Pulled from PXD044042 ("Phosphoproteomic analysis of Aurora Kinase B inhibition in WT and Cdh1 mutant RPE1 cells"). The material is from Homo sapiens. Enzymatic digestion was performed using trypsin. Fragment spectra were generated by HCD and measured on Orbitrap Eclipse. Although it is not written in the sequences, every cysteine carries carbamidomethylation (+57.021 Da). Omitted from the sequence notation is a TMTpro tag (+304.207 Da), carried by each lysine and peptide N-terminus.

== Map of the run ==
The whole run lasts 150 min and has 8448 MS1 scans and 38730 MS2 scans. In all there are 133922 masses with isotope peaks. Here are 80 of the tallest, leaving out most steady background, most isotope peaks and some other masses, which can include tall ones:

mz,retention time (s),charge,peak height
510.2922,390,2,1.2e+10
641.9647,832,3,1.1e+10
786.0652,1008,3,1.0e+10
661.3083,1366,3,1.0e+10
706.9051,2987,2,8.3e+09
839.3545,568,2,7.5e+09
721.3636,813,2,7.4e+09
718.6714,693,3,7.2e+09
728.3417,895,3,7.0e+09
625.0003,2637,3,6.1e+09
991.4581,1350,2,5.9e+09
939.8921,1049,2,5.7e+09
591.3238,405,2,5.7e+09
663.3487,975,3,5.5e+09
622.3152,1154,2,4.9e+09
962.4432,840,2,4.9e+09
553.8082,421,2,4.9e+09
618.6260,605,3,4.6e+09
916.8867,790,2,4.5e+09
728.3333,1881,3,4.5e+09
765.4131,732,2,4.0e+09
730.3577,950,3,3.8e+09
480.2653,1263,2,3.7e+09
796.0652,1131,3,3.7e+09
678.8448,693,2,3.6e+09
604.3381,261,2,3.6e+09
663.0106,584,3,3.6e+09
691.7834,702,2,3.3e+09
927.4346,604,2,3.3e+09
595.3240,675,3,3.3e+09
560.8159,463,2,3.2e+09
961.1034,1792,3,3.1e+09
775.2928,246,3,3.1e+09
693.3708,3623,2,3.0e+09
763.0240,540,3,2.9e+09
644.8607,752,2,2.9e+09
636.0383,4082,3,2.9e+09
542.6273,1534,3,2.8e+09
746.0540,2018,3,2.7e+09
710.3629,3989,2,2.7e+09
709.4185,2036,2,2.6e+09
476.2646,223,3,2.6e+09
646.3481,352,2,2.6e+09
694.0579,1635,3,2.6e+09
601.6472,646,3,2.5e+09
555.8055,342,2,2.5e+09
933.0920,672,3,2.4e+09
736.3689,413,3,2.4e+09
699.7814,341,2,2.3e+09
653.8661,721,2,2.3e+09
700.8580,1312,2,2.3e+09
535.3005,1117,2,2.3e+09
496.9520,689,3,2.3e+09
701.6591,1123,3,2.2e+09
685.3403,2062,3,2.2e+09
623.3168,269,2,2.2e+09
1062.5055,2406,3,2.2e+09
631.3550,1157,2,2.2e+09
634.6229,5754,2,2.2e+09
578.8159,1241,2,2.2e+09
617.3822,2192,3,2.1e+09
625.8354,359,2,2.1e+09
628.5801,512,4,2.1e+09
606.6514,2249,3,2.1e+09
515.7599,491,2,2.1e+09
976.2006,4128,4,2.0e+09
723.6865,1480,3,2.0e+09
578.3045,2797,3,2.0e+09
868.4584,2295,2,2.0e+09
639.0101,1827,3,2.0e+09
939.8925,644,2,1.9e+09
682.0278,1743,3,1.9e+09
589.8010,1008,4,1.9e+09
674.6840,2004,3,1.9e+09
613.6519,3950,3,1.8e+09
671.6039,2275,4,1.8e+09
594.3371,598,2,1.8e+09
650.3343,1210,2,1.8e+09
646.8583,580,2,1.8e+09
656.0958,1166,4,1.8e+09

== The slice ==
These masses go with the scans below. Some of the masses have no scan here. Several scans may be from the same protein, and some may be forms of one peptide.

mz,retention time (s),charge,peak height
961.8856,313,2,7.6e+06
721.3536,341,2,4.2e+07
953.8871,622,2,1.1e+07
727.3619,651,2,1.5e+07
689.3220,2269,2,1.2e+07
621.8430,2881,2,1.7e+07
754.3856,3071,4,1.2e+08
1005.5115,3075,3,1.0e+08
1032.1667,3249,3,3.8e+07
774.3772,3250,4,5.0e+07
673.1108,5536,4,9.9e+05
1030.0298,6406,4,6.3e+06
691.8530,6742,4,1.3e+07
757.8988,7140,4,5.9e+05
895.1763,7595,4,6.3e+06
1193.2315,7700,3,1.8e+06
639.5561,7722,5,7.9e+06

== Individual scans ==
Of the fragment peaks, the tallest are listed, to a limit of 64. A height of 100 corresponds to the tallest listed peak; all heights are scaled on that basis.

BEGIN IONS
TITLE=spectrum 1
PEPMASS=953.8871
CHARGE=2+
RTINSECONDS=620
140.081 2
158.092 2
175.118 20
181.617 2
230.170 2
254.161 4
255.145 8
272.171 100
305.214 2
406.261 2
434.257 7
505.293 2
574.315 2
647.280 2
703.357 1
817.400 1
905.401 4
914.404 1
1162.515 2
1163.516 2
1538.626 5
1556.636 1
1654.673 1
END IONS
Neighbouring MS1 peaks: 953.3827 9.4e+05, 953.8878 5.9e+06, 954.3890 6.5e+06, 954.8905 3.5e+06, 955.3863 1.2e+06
Peptide: EAS[Phospho]ENETDMEDPR (strong, 95%)
Source protein: Nesprin-2 (SYNE2, Q8WXH0)
Fragment annotation:
- y(2), 272.171
- y(1), 175.118
- y(2)-NH3, 255.145
- b(1), 434.257
- y(2)-H2O, 254.161
- y(5), 647.280
- y(1)-NH3, 158.092
- b(2), 505.293
- b(3)-H3PO4, 574.315
- a(1), 406.261
- b(8)-H3PO4, 1162.515
- tag ion, 305.214
- b(4)-H3PO4, 703.357
- b(5)-H3PO4, 817.400

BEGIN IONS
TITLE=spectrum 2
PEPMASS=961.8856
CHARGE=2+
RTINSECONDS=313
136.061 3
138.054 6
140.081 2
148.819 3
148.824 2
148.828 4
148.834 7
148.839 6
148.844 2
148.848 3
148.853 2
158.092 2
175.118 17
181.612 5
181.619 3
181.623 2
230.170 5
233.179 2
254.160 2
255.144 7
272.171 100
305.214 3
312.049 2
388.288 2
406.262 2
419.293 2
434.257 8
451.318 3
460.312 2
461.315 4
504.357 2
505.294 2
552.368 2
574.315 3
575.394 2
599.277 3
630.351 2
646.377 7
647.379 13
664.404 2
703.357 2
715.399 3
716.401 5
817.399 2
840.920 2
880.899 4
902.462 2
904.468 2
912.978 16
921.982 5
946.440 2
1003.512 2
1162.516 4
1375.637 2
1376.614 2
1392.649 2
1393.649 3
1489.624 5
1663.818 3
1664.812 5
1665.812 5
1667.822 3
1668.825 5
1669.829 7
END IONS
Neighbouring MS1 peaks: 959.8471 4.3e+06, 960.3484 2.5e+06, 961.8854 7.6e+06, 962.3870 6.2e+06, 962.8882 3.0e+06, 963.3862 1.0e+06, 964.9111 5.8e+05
Against scan 1, this peptide measures about 16.00 Da heavier. Shared peaks include scan 1's b(1), b(2), y(1) and y(2).
Peptide: EAS[Phospho]ENETDM[Oxidation]EDPR (very strong, 98%)
Source protein: Nesprin-2 (SYNE2, Q8WXH0)
Fragment annotation:
- y(2), 272.171
- y(1), 175.118
- b(1), 434.257
- y(2)-NH3, 255.144
- b(8)-H3PO4, 1162.516
- tag ion, 305.214
- y(5)-CH4SO, 599.277
- b(3)-H3PO4, 574.315
- b(4)-H3PO4, 703.357
- y(2)-H2O, 254.160
- b(2), 505.294
- b(6)-H3PO4, 946.440
- y(1)-NH3, 158.092
- a(1), 406.262
- b(5)-H3PO4, 817.399

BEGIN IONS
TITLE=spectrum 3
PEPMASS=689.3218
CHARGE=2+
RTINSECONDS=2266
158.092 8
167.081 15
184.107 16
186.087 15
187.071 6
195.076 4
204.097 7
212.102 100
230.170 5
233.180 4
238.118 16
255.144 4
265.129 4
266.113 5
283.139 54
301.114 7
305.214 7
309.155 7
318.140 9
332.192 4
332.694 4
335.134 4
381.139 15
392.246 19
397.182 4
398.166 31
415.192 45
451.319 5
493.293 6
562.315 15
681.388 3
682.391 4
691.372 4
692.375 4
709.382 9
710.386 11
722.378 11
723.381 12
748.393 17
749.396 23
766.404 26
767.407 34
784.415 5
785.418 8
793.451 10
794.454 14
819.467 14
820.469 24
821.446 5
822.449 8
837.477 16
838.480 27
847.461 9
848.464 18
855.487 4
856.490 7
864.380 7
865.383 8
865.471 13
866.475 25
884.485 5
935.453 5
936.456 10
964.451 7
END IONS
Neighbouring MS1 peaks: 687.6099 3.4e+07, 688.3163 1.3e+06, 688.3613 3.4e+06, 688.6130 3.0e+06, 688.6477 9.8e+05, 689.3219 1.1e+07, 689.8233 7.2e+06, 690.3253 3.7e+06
Peptide: STS[Phospho]FGVPNAN (very strong, 98%)
Source protein: Smoothelin (SMTN, P53814)
Fragment annotation:
- internal PNA, 283.139
- y(4), 415.192
- y(4)-NH3, 398.166
- b(5)-H3PO4, 766.404
- b(1), 392.246
- b(3)-H3PO4, 562.315
- y(2)-H2O, 186.087
- b(6)-H3PO4, 865.471
- b(4)-H3PO4, 709.382
- y(3), 318.140
- b(5) isotope, 865.383
- b(5), 864.380
- tag ion, 305.214
- y(3)-NH3, 301.114
- y(2), 204.097
- b(2), 493.293
- y(2)-NH3, 187.071
- y(4)-H2O, 397.182

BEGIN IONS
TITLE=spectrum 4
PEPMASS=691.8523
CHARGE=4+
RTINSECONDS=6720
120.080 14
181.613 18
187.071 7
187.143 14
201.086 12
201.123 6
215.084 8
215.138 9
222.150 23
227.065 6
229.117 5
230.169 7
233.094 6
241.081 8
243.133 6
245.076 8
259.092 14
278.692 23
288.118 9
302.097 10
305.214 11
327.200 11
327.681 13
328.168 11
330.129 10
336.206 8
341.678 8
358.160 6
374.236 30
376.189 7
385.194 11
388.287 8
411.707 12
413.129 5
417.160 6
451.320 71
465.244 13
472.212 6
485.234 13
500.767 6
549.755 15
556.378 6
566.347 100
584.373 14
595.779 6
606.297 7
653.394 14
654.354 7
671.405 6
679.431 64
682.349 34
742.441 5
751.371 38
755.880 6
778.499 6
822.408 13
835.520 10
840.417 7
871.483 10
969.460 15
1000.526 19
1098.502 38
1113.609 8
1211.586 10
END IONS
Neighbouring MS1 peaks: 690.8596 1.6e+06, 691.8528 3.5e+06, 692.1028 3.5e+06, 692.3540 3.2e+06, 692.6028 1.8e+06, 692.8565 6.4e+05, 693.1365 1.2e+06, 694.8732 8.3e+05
Peptide: S[Phospho]PLSAEELMTIEDEGVLDK (very strong, 99%)
Source protein: Smoothelin (SMTN, P53814)
Fragment annotation:
- y(2), 566.347
- y(1), 451.320
- y(3), 679.431
- b(7), 1098.502
- b(4)-H2O, 751.371
- b(3), 682.349
- b(7)-H3PO4, 1000.526
- b(6), 969.460
- internal TI-CO, 187.143
- internal EE, 259.092
- b(3)-H3PO4, 584.373
- b(5)-H2O, 822.408
- internal AE, 201.086
- tag ion, 305.214
- b(8), 1211.586
- internal AEE, 330.129
- internal DEG, 302.097
- b(6)-H3PO4, 871.483
- y(5), 835.520
- internal SAE, 288.118
- internal TI, 215.138
- internal MT-H2O, 215.084
- b(8)-H3PO4, 1113.609
- internal EE-H2O, 241.081
- internal ED, 245.076
- a(3), 654.354
- b(5), 840.417
- internal EG, 187.071
- b(1), 472.212
- b(4)-H3PO4, 671.405
- internal SAEE, 417.160
- internal EL, 243.133
- y(4), 778.499
- internal IED, 358.160
- internal ED-H2O, 227.065
- internal LS, 201.123
- internal MT, 233.094
- b(5)-H3PO4, 742.441
- internal LD, 229.117

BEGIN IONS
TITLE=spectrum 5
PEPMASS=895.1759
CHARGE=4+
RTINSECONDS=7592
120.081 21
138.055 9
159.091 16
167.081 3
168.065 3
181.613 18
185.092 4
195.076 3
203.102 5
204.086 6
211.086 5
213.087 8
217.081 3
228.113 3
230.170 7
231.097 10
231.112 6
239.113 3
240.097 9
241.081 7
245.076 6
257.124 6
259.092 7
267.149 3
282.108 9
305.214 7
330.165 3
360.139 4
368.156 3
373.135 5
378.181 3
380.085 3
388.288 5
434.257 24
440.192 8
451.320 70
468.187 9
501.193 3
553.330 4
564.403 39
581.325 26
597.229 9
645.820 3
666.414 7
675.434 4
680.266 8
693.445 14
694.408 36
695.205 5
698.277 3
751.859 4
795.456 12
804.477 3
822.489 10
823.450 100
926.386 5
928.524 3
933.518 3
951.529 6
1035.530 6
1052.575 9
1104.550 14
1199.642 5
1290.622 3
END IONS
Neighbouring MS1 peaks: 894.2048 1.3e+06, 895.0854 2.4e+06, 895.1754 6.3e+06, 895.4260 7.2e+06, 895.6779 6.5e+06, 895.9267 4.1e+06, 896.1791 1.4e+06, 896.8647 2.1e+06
Peptide: EFLEPDS[Phospho]WETLDQQ[Deamidated]QFFTEEELK (very weak, 25%); else EFLEPDS[Phospho]WETLDQQQ[Deamidated]FFTEEELK (very weak, 20%); else EFLEPDS[Phospho]WETLDQ[Deamidated]QQFFTEEELK (very weak, 20%); else EFLEPDS[Phospho]WETLDQQQFFTEEELK picked at isotope +1 (very weak, 20%)
Source protein: Nucleobindin-2 (NUCB2, P80303)
Fragment annotation, taking the likeliest candidate:
- b(4), 823.450
- y(1), 451.320
- y(2), 564.403
- b(3), 694.408
- b(2), 581.325
- b(1), 434.257
- Imm-F, 120.081
- Imm-W, 159.091
- b(7)-H3PO4, 1104.550
- y(3), 693.445
- a(4), 795.456
- internal ET, 231.097
- y(4), 822.489
- y(6), 1052.575
- internal PD, 213.087
- tag ion, 305.214
- internal EE-H2O, 241.081
- internal EE, 259.092
- a(3), 666.414
- b(6), 1035.530
- y(5), 951.529
- y(7), 1199.642
- internal PDS[Phospho]WE, 695.205
- internal DQQ[Deamidated], 373.135
- internal ET-CO, 203.102
- internal TEE, 360.139
- a(2), 553.330
- internal PD-CO, 185.092
- y(3)-H2O, 675.434
- y(4)-H2O, 804.477
- b(8)-H3PO4, 1290.622
- y(5)-H2O, 933.518
- internal PDS[Phospho], 380.085
- internal TLD, 330.165
- internal DQQ[Deamidated]Q, 501.193

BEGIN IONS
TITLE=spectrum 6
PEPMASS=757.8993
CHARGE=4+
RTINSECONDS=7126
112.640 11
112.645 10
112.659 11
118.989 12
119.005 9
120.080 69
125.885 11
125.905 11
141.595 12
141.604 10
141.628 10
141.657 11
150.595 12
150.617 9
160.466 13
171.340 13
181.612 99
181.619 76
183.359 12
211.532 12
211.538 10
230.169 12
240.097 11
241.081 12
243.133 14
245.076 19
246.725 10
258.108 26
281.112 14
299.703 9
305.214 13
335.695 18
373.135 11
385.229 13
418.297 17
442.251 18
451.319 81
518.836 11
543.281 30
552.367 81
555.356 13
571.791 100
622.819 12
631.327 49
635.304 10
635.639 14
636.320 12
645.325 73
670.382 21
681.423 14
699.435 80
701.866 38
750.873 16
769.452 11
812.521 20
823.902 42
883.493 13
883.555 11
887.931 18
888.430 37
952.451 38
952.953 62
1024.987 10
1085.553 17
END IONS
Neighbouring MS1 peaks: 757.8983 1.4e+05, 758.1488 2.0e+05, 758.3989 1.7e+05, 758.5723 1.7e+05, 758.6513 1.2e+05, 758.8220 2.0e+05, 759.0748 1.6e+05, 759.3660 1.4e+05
Peptide: LHDVNSDGFLDEQELEALFTK (very strong, 99%)
Source protein: Nucleobindin-2 (NUCB2, P80303)
Fragment annotation:
- b(8)(2+), 571.791
- y(1), 451.319
- y(2), 552.367
- y(3), 699.435
- b(9)(2+), 645.325
- Imm-F, 120.080
- b(14)(2+) isotope, 952.953
- b(12)(2+), 823.902
- b(10)(2+), 701.866
- b(14)(2+), 952.451
- b(13)(2+) isotope, 888.430
- b(7)(2+), 543.281
- internal EQ, 258.108
- b(3), 670.382
- y(4), 812.521
- internal DE, 245.076
- b(3)(2+), 335.695
- b(5)(2+), 442.251
- b(13)(2+), 887.931
- b(7), 1085.553
- b(1), 418.297
- b(11)-NH3(2+), 750.873
- internal EL, 243.133
- y(3)-H2O, 681.423
- b(2), 555.356
- b(5), 883.493
- tag ion, 305.214
- b(4)(2+), 385.229
- b(9)-H2O(2+), 636.320
- internal EQ-H2O, 240.097
- internal DEQ, 373.135
- y(5), 883.555
- b(4), 769.452

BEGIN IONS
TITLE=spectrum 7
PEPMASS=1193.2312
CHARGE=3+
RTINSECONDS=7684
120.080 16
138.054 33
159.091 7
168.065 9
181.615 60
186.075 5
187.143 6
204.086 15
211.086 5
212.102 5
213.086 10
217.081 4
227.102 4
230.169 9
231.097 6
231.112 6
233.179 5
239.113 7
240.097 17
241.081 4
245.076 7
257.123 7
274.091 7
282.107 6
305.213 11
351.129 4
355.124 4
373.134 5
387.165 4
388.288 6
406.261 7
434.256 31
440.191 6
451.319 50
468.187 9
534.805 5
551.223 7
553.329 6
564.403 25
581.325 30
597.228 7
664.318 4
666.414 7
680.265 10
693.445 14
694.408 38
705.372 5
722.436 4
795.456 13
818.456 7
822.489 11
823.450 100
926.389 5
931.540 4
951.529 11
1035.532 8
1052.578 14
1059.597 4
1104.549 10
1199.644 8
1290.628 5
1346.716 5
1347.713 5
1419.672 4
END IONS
Peptide: EFLEPDS[Phospho]WETLDQQ[Deamidated]QFFTEEELK (very weak, 30%); else EFLEPDS[Phospho]WETLDQ[Deamidated]QQFFTEEELK (very weak, 25%); else EFLEPDS[Phospho]WETLDQQQ[Deamidated]FFTEEELK (very weak, 25%); else EFLEPDS[Phospho]WETLDQQQFFTEEELK picked at isotope +1 (very weak, 5%)
Source protein: Nucleobindin-2 (NUCB2, P80303)
Fragment annotation, taking the likeliest candidate:
- b(4), 823.450
- y(1), 451.319
- b(3), 694.408
- b(1), 434.256
- b(2), 581.325
- y(2), 564.403
- Imm-F, 120.080
- y(6), 1052.578
- y(3), 693.445
- a(4), 795.456
- y(4), 822.489
- tag ion, 305.213
- y(5), 951.529
- b(7)-H3PO4, 1104.549
- internal PD, 213.086
- b(6), 1035.532
- y(7), 1199.644
- Imm-W, 159.091
- a(1), 406.261
- a(3), 666.414
- internal ET, 231.097
- a(2), 553.329
- y(8) isotope, 1347.713
- y(8), 1346.716
- internal DQQ[Deamidated], 373.134
- b(8)-H3PO4, 1290.628
- b(9)-H3PO4, 1419.672
- internal EP, 227.102

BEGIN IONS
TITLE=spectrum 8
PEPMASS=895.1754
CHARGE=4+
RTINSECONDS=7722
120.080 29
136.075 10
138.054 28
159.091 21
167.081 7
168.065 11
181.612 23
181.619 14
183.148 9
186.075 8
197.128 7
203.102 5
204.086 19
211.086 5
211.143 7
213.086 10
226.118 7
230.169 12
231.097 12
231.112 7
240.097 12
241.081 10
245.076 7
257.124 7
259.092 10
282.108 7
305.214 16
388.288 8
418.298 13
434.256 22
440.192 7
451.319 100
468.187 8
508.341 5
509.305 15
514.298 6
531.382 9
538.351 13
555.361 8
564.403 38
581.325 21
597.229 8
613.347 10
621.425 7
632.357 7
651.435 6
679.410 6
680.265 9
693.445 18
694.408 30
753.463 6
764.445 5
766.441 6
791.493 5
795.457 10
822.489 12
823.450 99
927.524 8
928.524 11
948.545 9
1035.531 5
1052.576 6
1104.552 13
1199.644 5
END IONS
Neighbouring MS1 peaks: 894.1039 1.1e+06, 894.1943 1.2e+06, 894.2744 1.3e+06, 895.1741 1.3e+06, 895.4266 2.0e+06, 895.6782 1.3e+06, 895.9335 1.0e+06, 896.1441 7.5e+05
Peptide: EFLEPDS[Phospho]WETLDQQ[Deamidated]QFFTEEELK (very weak, 25%); else EFLEPDS[Phospho]WETLDQ[Deamidated]QQFFTEEELK (very weak, 25%); else EFLEPDS[Phospho]WETLDQQQ[Deamidated]FFTEEELK (very weak, 25%); else EFLEPDS[Phospho]WETLDQQQFFTEEELK picked at isotope +1 (very weak, 10%)
Source protein: Nucleobindin-2 (NUCB2, P80303)
Fragment annotation, taking the likeliest candidate:
- y(1), 451.319
- b(4), 823.450
- y(2), 564.403
- b(3), 694.408
- Imm-F, 120.080
- b(1), 434.256
- Imm-W, 159.091
- b(2), 581.325
- y(3), 693.445
- tag ion, 305.214
- b(7)-H3PO4, 1104.552
- y(4), 822.489
- internal ET, 231.097
- internal EE, 259.092
- internal EE-H2O, 241.081
- a(4), 795.457
- internal PD, 213.086
- y(6), 1052.576
- internal ET-CO, 203.102
- b(6), 1035.531
- y(7), 1199.644

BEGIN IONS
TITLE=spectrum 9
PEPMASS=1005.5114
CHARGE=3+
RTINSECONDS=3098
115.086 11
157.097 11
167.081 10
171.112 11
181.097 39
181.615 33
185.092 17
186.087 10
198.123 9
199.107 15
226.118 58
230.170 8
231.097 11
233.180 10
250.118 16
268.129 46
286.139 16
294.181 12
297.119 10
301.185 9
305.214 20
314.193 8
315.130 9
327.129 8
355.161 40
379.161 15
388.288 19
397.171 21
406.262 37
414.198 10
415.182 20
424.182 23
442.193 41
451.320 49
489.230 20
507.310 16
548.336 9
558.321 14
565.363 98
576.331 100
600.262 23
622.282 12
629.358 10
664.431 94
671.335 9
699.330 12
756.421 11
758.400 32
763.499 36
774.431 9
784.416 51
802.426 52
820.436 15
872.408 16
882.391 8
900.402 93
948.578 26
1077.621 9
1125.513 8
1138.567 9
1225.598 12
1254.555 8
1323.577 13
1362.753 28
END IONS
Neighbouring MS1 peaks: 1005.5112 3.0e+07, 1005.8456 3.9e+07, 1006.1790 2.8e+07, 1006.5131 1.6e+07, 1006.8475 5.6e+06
Peptide: TTS[Phospho]PEPQESPTLPSTEGQVVNK (very strong, 99%)
Source protein: Smoothelin (SMTN, P53814)
Fragment annotation:
- b(3)-H3PO4, 576.331
- y(2), 565.363
- y(3), 664.431
- b(5), 900.402
- internal PQ, 226.118
- b(5)-H3PO4, 802.426
- y(1), 451.320
- internal SPT-H2O, 268.129
- internal PQES, 442.193
- internal EPQ, 355.161
- internal PT-H2O, 181.097
- b(1), 406.262
- y(4), 763.499
- y(10), 1362.753
- y(6), 948.578
- internal PSTEGQ, 600.262
- internal ESPT, 415.182
- tag ion, 305.214
- internal SP, 185.092
- internal SPT, 286.139
- a(5), 872.408
- b(2), 507.310
- internal PT, 199.107
- b(9)-H2O, 1323.577
- internal SP-CO, 157.097
- internal TE, 231.097
- internal PT-CO, 171.112
- internal SP-H2O, 167.081
- internal GQ, 186.087
- internal EGQ-H2O, 297.119
- internal EGQV, 414.198
- internal PQ-CO, 198.123
- internal EGQ, 315.130
- y(7), 1077.621
- y(2)-NH3, 548.336
- b(8), 1254.555
- b(5)-H2O, 882.391
- b(7), 1125.513

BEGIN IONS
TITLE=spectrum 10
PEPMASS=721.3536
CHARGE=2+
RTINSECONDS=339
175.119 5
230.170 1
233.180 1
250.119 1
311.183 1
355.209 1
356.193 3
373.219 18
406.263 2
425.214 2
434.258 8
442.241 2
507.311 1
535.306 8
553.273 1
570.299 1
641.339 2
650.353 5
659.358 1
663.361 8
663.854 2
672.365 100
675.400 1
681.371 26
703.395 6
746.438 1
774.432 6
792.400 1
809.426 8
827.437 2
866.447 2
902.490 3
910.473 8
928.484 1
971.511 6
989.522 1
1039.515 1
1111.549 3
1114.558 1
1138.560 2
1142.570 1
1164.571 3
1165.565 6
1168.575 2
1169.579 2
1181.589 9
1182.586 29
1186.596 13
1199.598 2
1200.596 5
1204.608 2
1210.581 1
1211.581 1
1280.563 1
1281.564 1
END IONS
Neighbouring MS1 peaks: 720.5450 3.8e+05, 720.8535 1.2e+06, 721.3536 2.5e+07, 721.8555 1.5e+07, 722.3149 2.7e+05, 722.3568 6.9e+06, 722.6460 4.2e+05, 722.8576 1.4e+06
Peptide: ETPAAQS[Phospho]PTR (very strong, 99%)
Source protein: Smoothelin (SMTN, P53814)
Fragment annotation:
- prec-H3PO4(2+), 672.365
- y(3), 373.219
- y(8)-H3PO4, 809.426
- b(2), 535.306
- b(1), 434.258
- y(9)-H3PO4, 910.473
- b(7)-H3PO4, 971.511
- b(5), 774.432
- b(4), 703.395
- y(1), 175.119
- y(3)-NH3, 356.193
- b(6), 902.490
- y(4)-H3PO4, 442.241
- y(6)-H3PO4, 641.339
- a(1), 406.263
- a(4), 675.400
- y(5)-H3PO4, 570.299
- y(3)-H2O, 355.209
- a(5), 746.438
- a(2), 507.311

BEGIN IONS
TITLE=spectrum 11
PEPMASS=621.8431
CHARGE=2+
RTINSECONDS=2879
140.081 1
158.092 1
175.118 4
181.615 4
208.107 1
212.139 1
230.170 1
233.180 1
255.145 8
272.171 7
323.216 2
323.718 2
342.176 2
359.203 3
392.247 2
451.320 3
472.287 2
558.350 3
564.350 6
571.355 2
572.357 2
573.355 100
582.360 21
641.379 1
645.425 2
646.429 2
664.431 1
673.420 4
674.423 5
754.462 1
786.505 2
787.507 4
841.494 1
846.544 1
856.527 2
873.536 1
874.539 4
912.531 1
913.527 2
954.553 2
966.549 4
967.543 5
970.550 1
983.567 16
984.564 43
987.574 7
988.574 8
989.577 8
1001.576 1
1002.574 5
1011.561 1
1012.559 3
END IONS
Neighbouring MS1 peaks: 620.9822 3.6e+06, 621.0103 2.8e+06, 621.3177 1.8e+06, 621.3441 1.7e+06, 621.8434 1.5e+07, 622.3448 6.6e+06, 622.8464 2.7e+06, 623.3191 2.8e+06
Peptide: SLS[Phospho]VLSPR (strong, 85%); else S[Phospho]LSVLSPR (very weak, 5%)
Source protein: Smoothelin (SMTN, P53814)
Fragment annotation, taking the likeliest candidate:
- y(2)-NH3, 255.145
- y(2), 272.171
- y(1), 175.118
- b(4)-H3PO4, 673.420
- y(3), 359.203
- b(1), 392.247
- y(3)-NH3, 342.176
- y(4), 472.287
- y(5), 571.355
- b(5)-H3PO4, 786.505
- b(6)-H3PO4, 873.536
- y(1)-NH3, 158.092

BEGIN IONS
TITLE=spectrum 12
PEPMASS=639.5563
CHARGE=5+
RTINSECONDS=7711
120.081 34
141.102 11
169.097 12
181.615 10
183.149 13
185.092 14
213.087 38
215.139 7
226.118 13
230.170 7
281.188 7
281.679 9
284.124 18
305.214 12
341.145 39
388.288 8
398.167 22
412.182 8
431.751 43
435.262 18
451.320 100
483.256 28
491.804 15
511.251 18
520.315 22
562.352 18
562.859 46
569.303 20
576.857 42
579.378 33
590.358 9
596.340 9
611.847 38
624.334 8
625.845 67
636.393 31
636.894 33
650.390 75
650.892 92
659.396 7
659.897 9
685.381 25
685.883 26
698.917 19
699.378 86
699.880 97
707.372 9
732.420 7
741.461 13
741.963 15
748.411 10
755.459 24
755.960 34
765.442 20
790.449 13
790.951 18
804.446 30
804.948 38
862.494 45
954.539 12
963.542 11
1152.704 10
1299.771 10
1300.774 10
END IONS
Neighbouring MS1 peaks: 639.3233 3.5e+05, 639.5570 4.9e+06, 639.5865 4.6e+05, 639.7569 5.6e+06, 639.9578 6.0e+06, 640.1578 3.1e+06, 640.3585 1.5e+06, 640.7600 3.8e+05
Peptide: ERPIS[Phospho]LGIFPLPAGDGLLTPDAQK (very strong, 99%)
Source protein: C-Jun-amino-terminal kinase-interacting protein 4 (SPAG9, O60271)
Fragment annotation:
- y(1), 451.320
- b(9)(2+) isotope, 699.880
- b(9)-H3PO4(2+) isotope, 650.892
- b(9)(2+), 699.378
- b(9)-H3PO4(2+), 650.390
- b(8)(2+), 625.845
- y(5), 862.494
- y(5)(2+), 431.751
- b(8)-H3PO4(2+), 576.857
- internal PAGD, 341.145
- internal PD, 213.087
- b(11)(2+) isotope, 804.948
- b(11)-H3PO4(2+) isotope, 755.960
- Imm-F, 120.081
- y(2), 579.378
- b(11)(2+), 804.446
- b(11)-H3PO4(2+), 755.459
- b(7)-H3PO4(2+), 520.315
- internal PAGDG, 398.167
- y(4), 765.442
- b(7)(2+), 569.303
- b(10)-H3PO4(2+), 698.917
- b(5)-H3PO4(2+), 435.262
- internal PAGDGL, 511.251
- y(2)-NH3, 562.352
- internal PDA, 284.124
- b(6)-H3PO4(2+), 491.804
- internal PD-CO, 185.092
- internal PAG, 226.118
- internal PA, 169.097
- tag ion, 305.214
- y(6), 963.542
- internal PA-CO, 141.102
- b(8)-H3PO4, 1152.704
- b(9)-H3PO4 isotope, 1300.774
- b(9)-H3PO4, 1299.771
- y(4)-NH3, 748.411
- y(2)-NH3(2+), 281.679
- b(2), 590.358
- internal PDAQ, 412.182
- internal LT, 215.139

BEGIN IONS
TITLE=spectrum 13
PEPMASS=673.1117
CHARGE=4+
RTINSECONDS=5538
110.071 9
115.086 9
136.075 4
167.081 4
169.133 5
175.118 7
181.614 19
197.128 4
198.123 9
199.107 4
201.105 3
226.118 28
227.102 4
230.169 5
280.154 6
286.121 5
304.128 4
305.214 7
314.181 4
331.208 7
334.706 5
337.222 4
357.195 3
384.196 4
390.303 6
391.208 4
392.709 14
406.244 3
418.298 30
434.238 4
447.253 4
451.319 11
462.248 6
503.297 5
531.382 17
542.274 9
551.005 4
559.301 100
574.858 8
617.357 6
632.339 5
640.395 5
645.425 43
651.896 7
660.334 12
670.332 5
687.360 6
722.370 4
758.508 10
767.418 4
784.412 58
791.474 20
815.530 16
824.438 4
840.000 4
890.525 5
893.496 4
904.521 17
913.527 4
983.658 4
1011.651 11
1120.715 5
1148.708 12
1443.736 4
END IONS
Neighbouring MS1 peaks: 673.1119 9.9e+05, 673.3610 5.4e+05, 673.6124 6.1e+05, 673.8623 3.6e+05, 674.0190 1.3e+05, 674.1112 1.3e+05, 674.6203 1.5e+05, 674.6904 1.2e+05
Peptide: IINLGPVHPGPLS[Phospho]PEPQPMGVR (very strong, 99%)
Source protein: Type 1 phosphatidylinositol 4,5-bisphosphate 4-phosphatase (PIP4P1, Q86T03)
Fragment annotation:
- y(5), 559.301
- y(7), 784.412
- b(3), 645.425
- b(1), 418.298
- internal PQ, 226.118
- b(13)-H3PO4(2+), 791.474
- b(2), 531.382
- b(15)-H3PO4(2+), 904.521
- b(5), 815.530
- y(7)(2+), 392.709
- b(8), 1148.708
- b(7), 1011.651
- b(4), 758.508
- y(5)-NH3, 542.274
- internal PQ-CO, 198.123
- Imm-H, 110.071
- b(8)(2+), 574.858
- b(10)(2+), 651.896
- y(1), 175.118
- y(3), 331.208
- tag ion, 305.214
- a(1), 390.303
- y(6), 687.360
- y(5)(2+), 280.154
- y(4), 462.248
- internal PV-CO, 169.133
- internal PMG, 286.121
- y(6)-NH3, 670.332
- a(8), 1120.715
- internal PV, 197.128
- internal GPVH, 391.208
- y(14)-H3PO4(2+), 722.370
- y(7)-NH3(2+), 384.196
- y(3)-NH3, 314.181
- b(14)-H3PO4(2+), 840.000
- internal PE-CO, 199.107
- y(14)-H3PO4, 1443.736
- a(7), 983.658
- internal PE, 227.102

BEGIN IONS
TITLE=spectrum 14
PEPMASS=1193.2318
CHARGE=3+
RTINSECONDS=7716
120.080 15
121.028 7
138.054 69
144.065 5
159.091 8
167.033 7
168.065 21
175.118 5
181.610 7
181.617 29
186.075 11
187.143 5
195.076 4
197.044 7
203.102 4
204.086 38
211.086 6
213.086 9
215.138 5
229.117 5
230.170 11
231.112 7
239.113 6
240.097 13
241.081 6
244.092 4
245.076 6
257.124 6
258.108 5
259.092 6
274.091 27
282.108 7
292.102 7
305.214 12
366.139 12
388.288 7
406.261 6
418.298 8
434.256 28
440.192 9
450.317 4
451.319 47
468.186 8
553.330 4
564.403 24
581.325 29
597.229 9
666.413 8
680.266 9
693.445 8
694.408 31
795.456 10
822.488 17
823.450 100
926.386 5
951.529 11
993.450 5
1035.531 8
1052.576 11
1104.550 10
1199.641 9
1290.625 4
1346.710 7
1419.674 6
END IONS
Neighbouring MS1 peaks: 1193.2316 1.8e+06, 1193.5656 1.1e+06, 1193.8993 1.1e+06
Peptide: EFLEPDS[Phospho]WETLDQQ[Deamidated]QFFTEEELK (very weak, 25%); else EFLEPDS[Phospho]WETLDQ[Deamidated]QQFFTEEELK (very weak, 25%); else EFLEPDS[Phospho]WETLDQQQ[Deamidated]FFTEEELK (very weak, 25%); else EFLEPDS[Phospho]WETLDQQQFFTEEELK picked at isotope +1 (very weak, 10%)
Source protein: Nucleobindin-2 (NUCB2, P80303)
Fragment annotation, taking the likeliest candidate:
- b(4), 823.450
- y(1), 451.319
- b(3), 694.408
- b(2), 581.325
- b(1), 434.256
- y(2), 564.403
- y(4), 822.488
- Imm-F, 120.080
- tag ion, 305.214
- y(6), 1052.576
- y(5), 951.529
- b(7)-H3PO4, 1104.550
- a(4), 795.456
- internal PD, 213.086
- y(7), 1199.641
- b(6), 1035.531
- Imm-W, 159.091
- y(3), 693.445
- a(3), 666.413
- y(8), 1346.710
- a(1), 406.261
- internal EE-H2O, 241.081
- internal EE, 259.092
- b(9)-H3PO4, 1419.674
- internal TL-CO, 187.143
- internal LD, 229.117
- internal QQ[Deamidated], 258.108
- internal TL, 215.138
- internal DQ, 244.092
- a(2), 553.330
- b(8)-H3PO4, 1290.625

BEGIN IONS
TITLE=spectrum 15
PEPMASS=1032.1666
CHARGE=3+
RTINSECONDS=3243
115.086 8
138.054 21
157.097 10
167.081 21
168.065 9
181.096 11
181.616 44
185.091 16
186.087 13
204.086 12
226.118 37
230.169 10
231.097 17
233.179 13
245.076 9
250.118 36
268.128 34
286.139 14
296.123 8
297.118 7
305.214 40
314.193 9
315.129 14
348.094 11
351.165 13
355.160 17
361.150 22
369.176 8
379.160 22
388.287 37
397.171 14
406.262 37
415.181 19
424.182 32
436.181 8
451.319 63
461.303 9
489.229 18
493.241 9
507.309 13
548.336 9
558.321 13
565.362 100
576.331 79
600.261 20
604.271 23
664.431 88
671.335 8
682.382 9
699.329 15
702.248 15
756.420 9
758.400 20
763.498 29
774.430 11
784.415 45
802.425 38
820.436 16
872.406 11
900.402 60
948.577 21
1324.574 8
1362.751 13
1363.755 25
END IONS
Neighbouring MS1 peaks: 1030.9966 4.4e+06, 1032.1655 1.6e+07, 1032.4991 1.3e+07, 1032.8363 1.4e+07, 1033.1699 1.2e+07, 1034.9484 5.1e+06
Relative to scan 9, the neutral mass is about 79.97 Da heavier. The peaks in common include that scan's b(2), b(5), y(1), y(2), y(3), y(4), y(6) and y(10).
Peptide: TTS[Phospho]PEPQES[Phospho]PTLPSTEGQVVNK (strong, 85%)
Source protein: Smoothelin (SMTN, P53814)
Fragment annotation:
- y(2), 565.362
- y(3), 664.431
- b(3)-H3PO4, 576.331
- y(1), 451.319
- b(5), 900.402
- tag ion, 305.214
- b(5)-H3PO4, 802.425
- b(1), 406.262
- internal PST-H2O, 268.128
- y(4), 763.498
- y(6), 948.577
- internal PSTEGQ, 600.261
- internal PSTE, 415.181
- internal EPQ, 355.160
- internal PST, 286.139
- internal EGQ, 315.129
- b(2), 507.309
- y(10), 1362.751
- a(5), 872.406
- y(2)-NH3, 548.336
- internal EGQ-H2O, 297.118

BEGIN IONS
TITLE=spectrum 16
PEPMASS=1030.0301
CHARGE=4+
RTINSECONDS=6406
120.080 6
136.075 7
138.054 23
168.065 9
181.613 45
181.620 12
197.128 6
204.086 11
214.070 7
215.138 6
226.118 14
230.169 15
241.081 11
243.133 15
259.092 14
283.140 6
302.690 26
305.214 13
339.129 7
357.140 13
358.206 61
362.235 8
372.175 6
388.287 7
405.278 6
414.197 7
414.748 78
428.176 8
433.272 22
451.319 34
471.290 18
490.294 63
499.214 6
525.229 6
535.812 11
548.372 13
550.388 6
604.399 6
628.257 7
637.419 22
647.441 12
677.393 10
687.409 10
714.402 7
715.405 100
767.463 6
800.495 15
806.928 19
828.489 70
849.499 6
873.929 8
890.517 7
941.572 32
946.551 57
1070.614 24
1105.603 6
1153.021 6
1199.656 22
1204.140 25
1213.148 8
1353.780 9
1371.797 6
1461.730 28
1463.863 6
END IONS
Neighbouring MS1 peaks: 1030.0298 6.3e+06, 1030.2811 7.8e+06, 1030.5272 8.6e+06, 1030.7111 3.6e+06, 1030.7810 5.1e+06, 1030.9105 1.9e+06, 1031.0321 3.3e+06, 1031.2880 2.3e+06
Peptide: GAGPQLLEELDNAPGSDAAELELAPART[Phospho]PPDSVK (strong, 90%)
Source protein: Zinc finger HIT domain-containing protein 2 (ZNHIT2, Q9UHR6)
Fragment annotation:
- b(5), 715.405
- b(6), 828.489
- b(3), 490.294
- y(6), 946.551
- y(1), 451.319
- b(7), 941.572
- y(21)-H3PO4(2+), 1204.140
- b(8), 1070.614
- b(2), 433.272
- b(9), 1199.656
- y(3), 637.419
- a(6), 800.495
- internal LE, 243.133
- internal PQ, 226.118
- internal EE, 259.092
- internal PGSD, 357.140
- tag ion, 305.214
- internal EE-H2O, 241.081
- y(10)-H3PO4(2+), 677.393
- a(5), 687.409
- y(10)-H3PO4, 1353.780
- b(1), 362.235
- internal PGSDA, 428.176
- internal LDNA, 414.197
- y(14)-H3PO4(2+), 890.517
- internal LEE, 372.175
- y(5), 849.499
- a(2), 405.278
- internal GPQ, 283.140
- y(2), 550.388
- internal PGSDAA, 499.214
- internal LE-CO, 215.138

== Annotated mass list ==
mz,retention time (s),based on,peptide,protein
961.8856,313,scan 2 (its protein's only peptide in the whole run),EAS[Phospho]ENETDM[Oxidation]EDPR,SYNE2 (rests on one peptide)
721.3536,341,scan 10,ETPAAQS[Phospho]PTR,SMTN
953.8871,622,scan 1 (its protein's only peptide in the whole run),EAS[Phospho]ENETDMEDPR,SYNE2 (rests on one peptide)
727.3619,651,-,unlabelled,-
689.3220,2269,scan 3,STS[Phospho]FGVPNAN,SMTN
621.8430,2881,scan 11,SLS[Phospho]VLSPR (site uncertain),SMTN
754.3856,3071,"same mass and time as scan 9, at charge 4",TTS[Phospho]PEPQESPTLPSTEGQVVNK,SMTN
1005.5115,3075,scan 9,TTS[Phospho]PEPQESPTLPSTEGQVVNK,SMTN
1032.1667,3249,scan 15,TTS[Phospho]PEPQES[Phospho]PTLPSTEGQVVNK,SMTN
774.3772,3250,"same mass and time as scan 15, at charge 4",TTS[Phospho]PEPQES[Phospho]PTLPSTEGQVVNK,SMTN
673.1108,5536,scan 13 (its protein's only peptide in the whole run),IINLGPVHPGPLS[Phospho]PEPQPMGVR,PIP4P1 (rests on one peptide)
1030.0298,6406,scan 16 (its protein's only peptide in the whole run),GAGPQLLEELDNAPGSDAAELELAPART[Phospho]PPDSVK,ZNHIT2 (rests on one peptide)
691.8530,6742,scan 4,S[Phospho]PLSAEELMTIEDEGVLDK,SMTN
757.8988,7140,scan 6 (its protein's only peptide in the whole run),LHDVNSDGFLDEQELEALFTK,NUCB2 (rests on one peptide)
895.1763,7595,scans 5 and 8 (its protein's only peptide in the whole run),EFLEPDS[Phospho]WETLDQQ[Deamidated]QFFTEEELK (uncertain),NUCB2 (rests on one peptide)
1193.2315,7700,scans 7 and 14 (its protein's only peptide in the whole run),EFLEPDS[Phospho]WETLDQQ[Deamidated]QFFTEEELK (uncertain),NUCB2 (rests on one peptide)
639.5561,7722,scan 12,ERPIS[Phospho]LGIFPLPAGDGLLTPDAQK,SPAG9

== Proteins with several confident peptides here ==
- Scans 3, 4, 9, 10, 11 and 15: 5 peptides of Smoothelin (SMTN, P53814). These scans cover residues 243-264, 271-280, 299-306, 576-594 and 790-799 of its 917 residues.
- Scans 5, 6, 7, 8 and 14: 2 peptides of Nucleobindin-2 (NUCB2, P80303). These scans cover residues 252-272 and 326-348 of its 420 residues.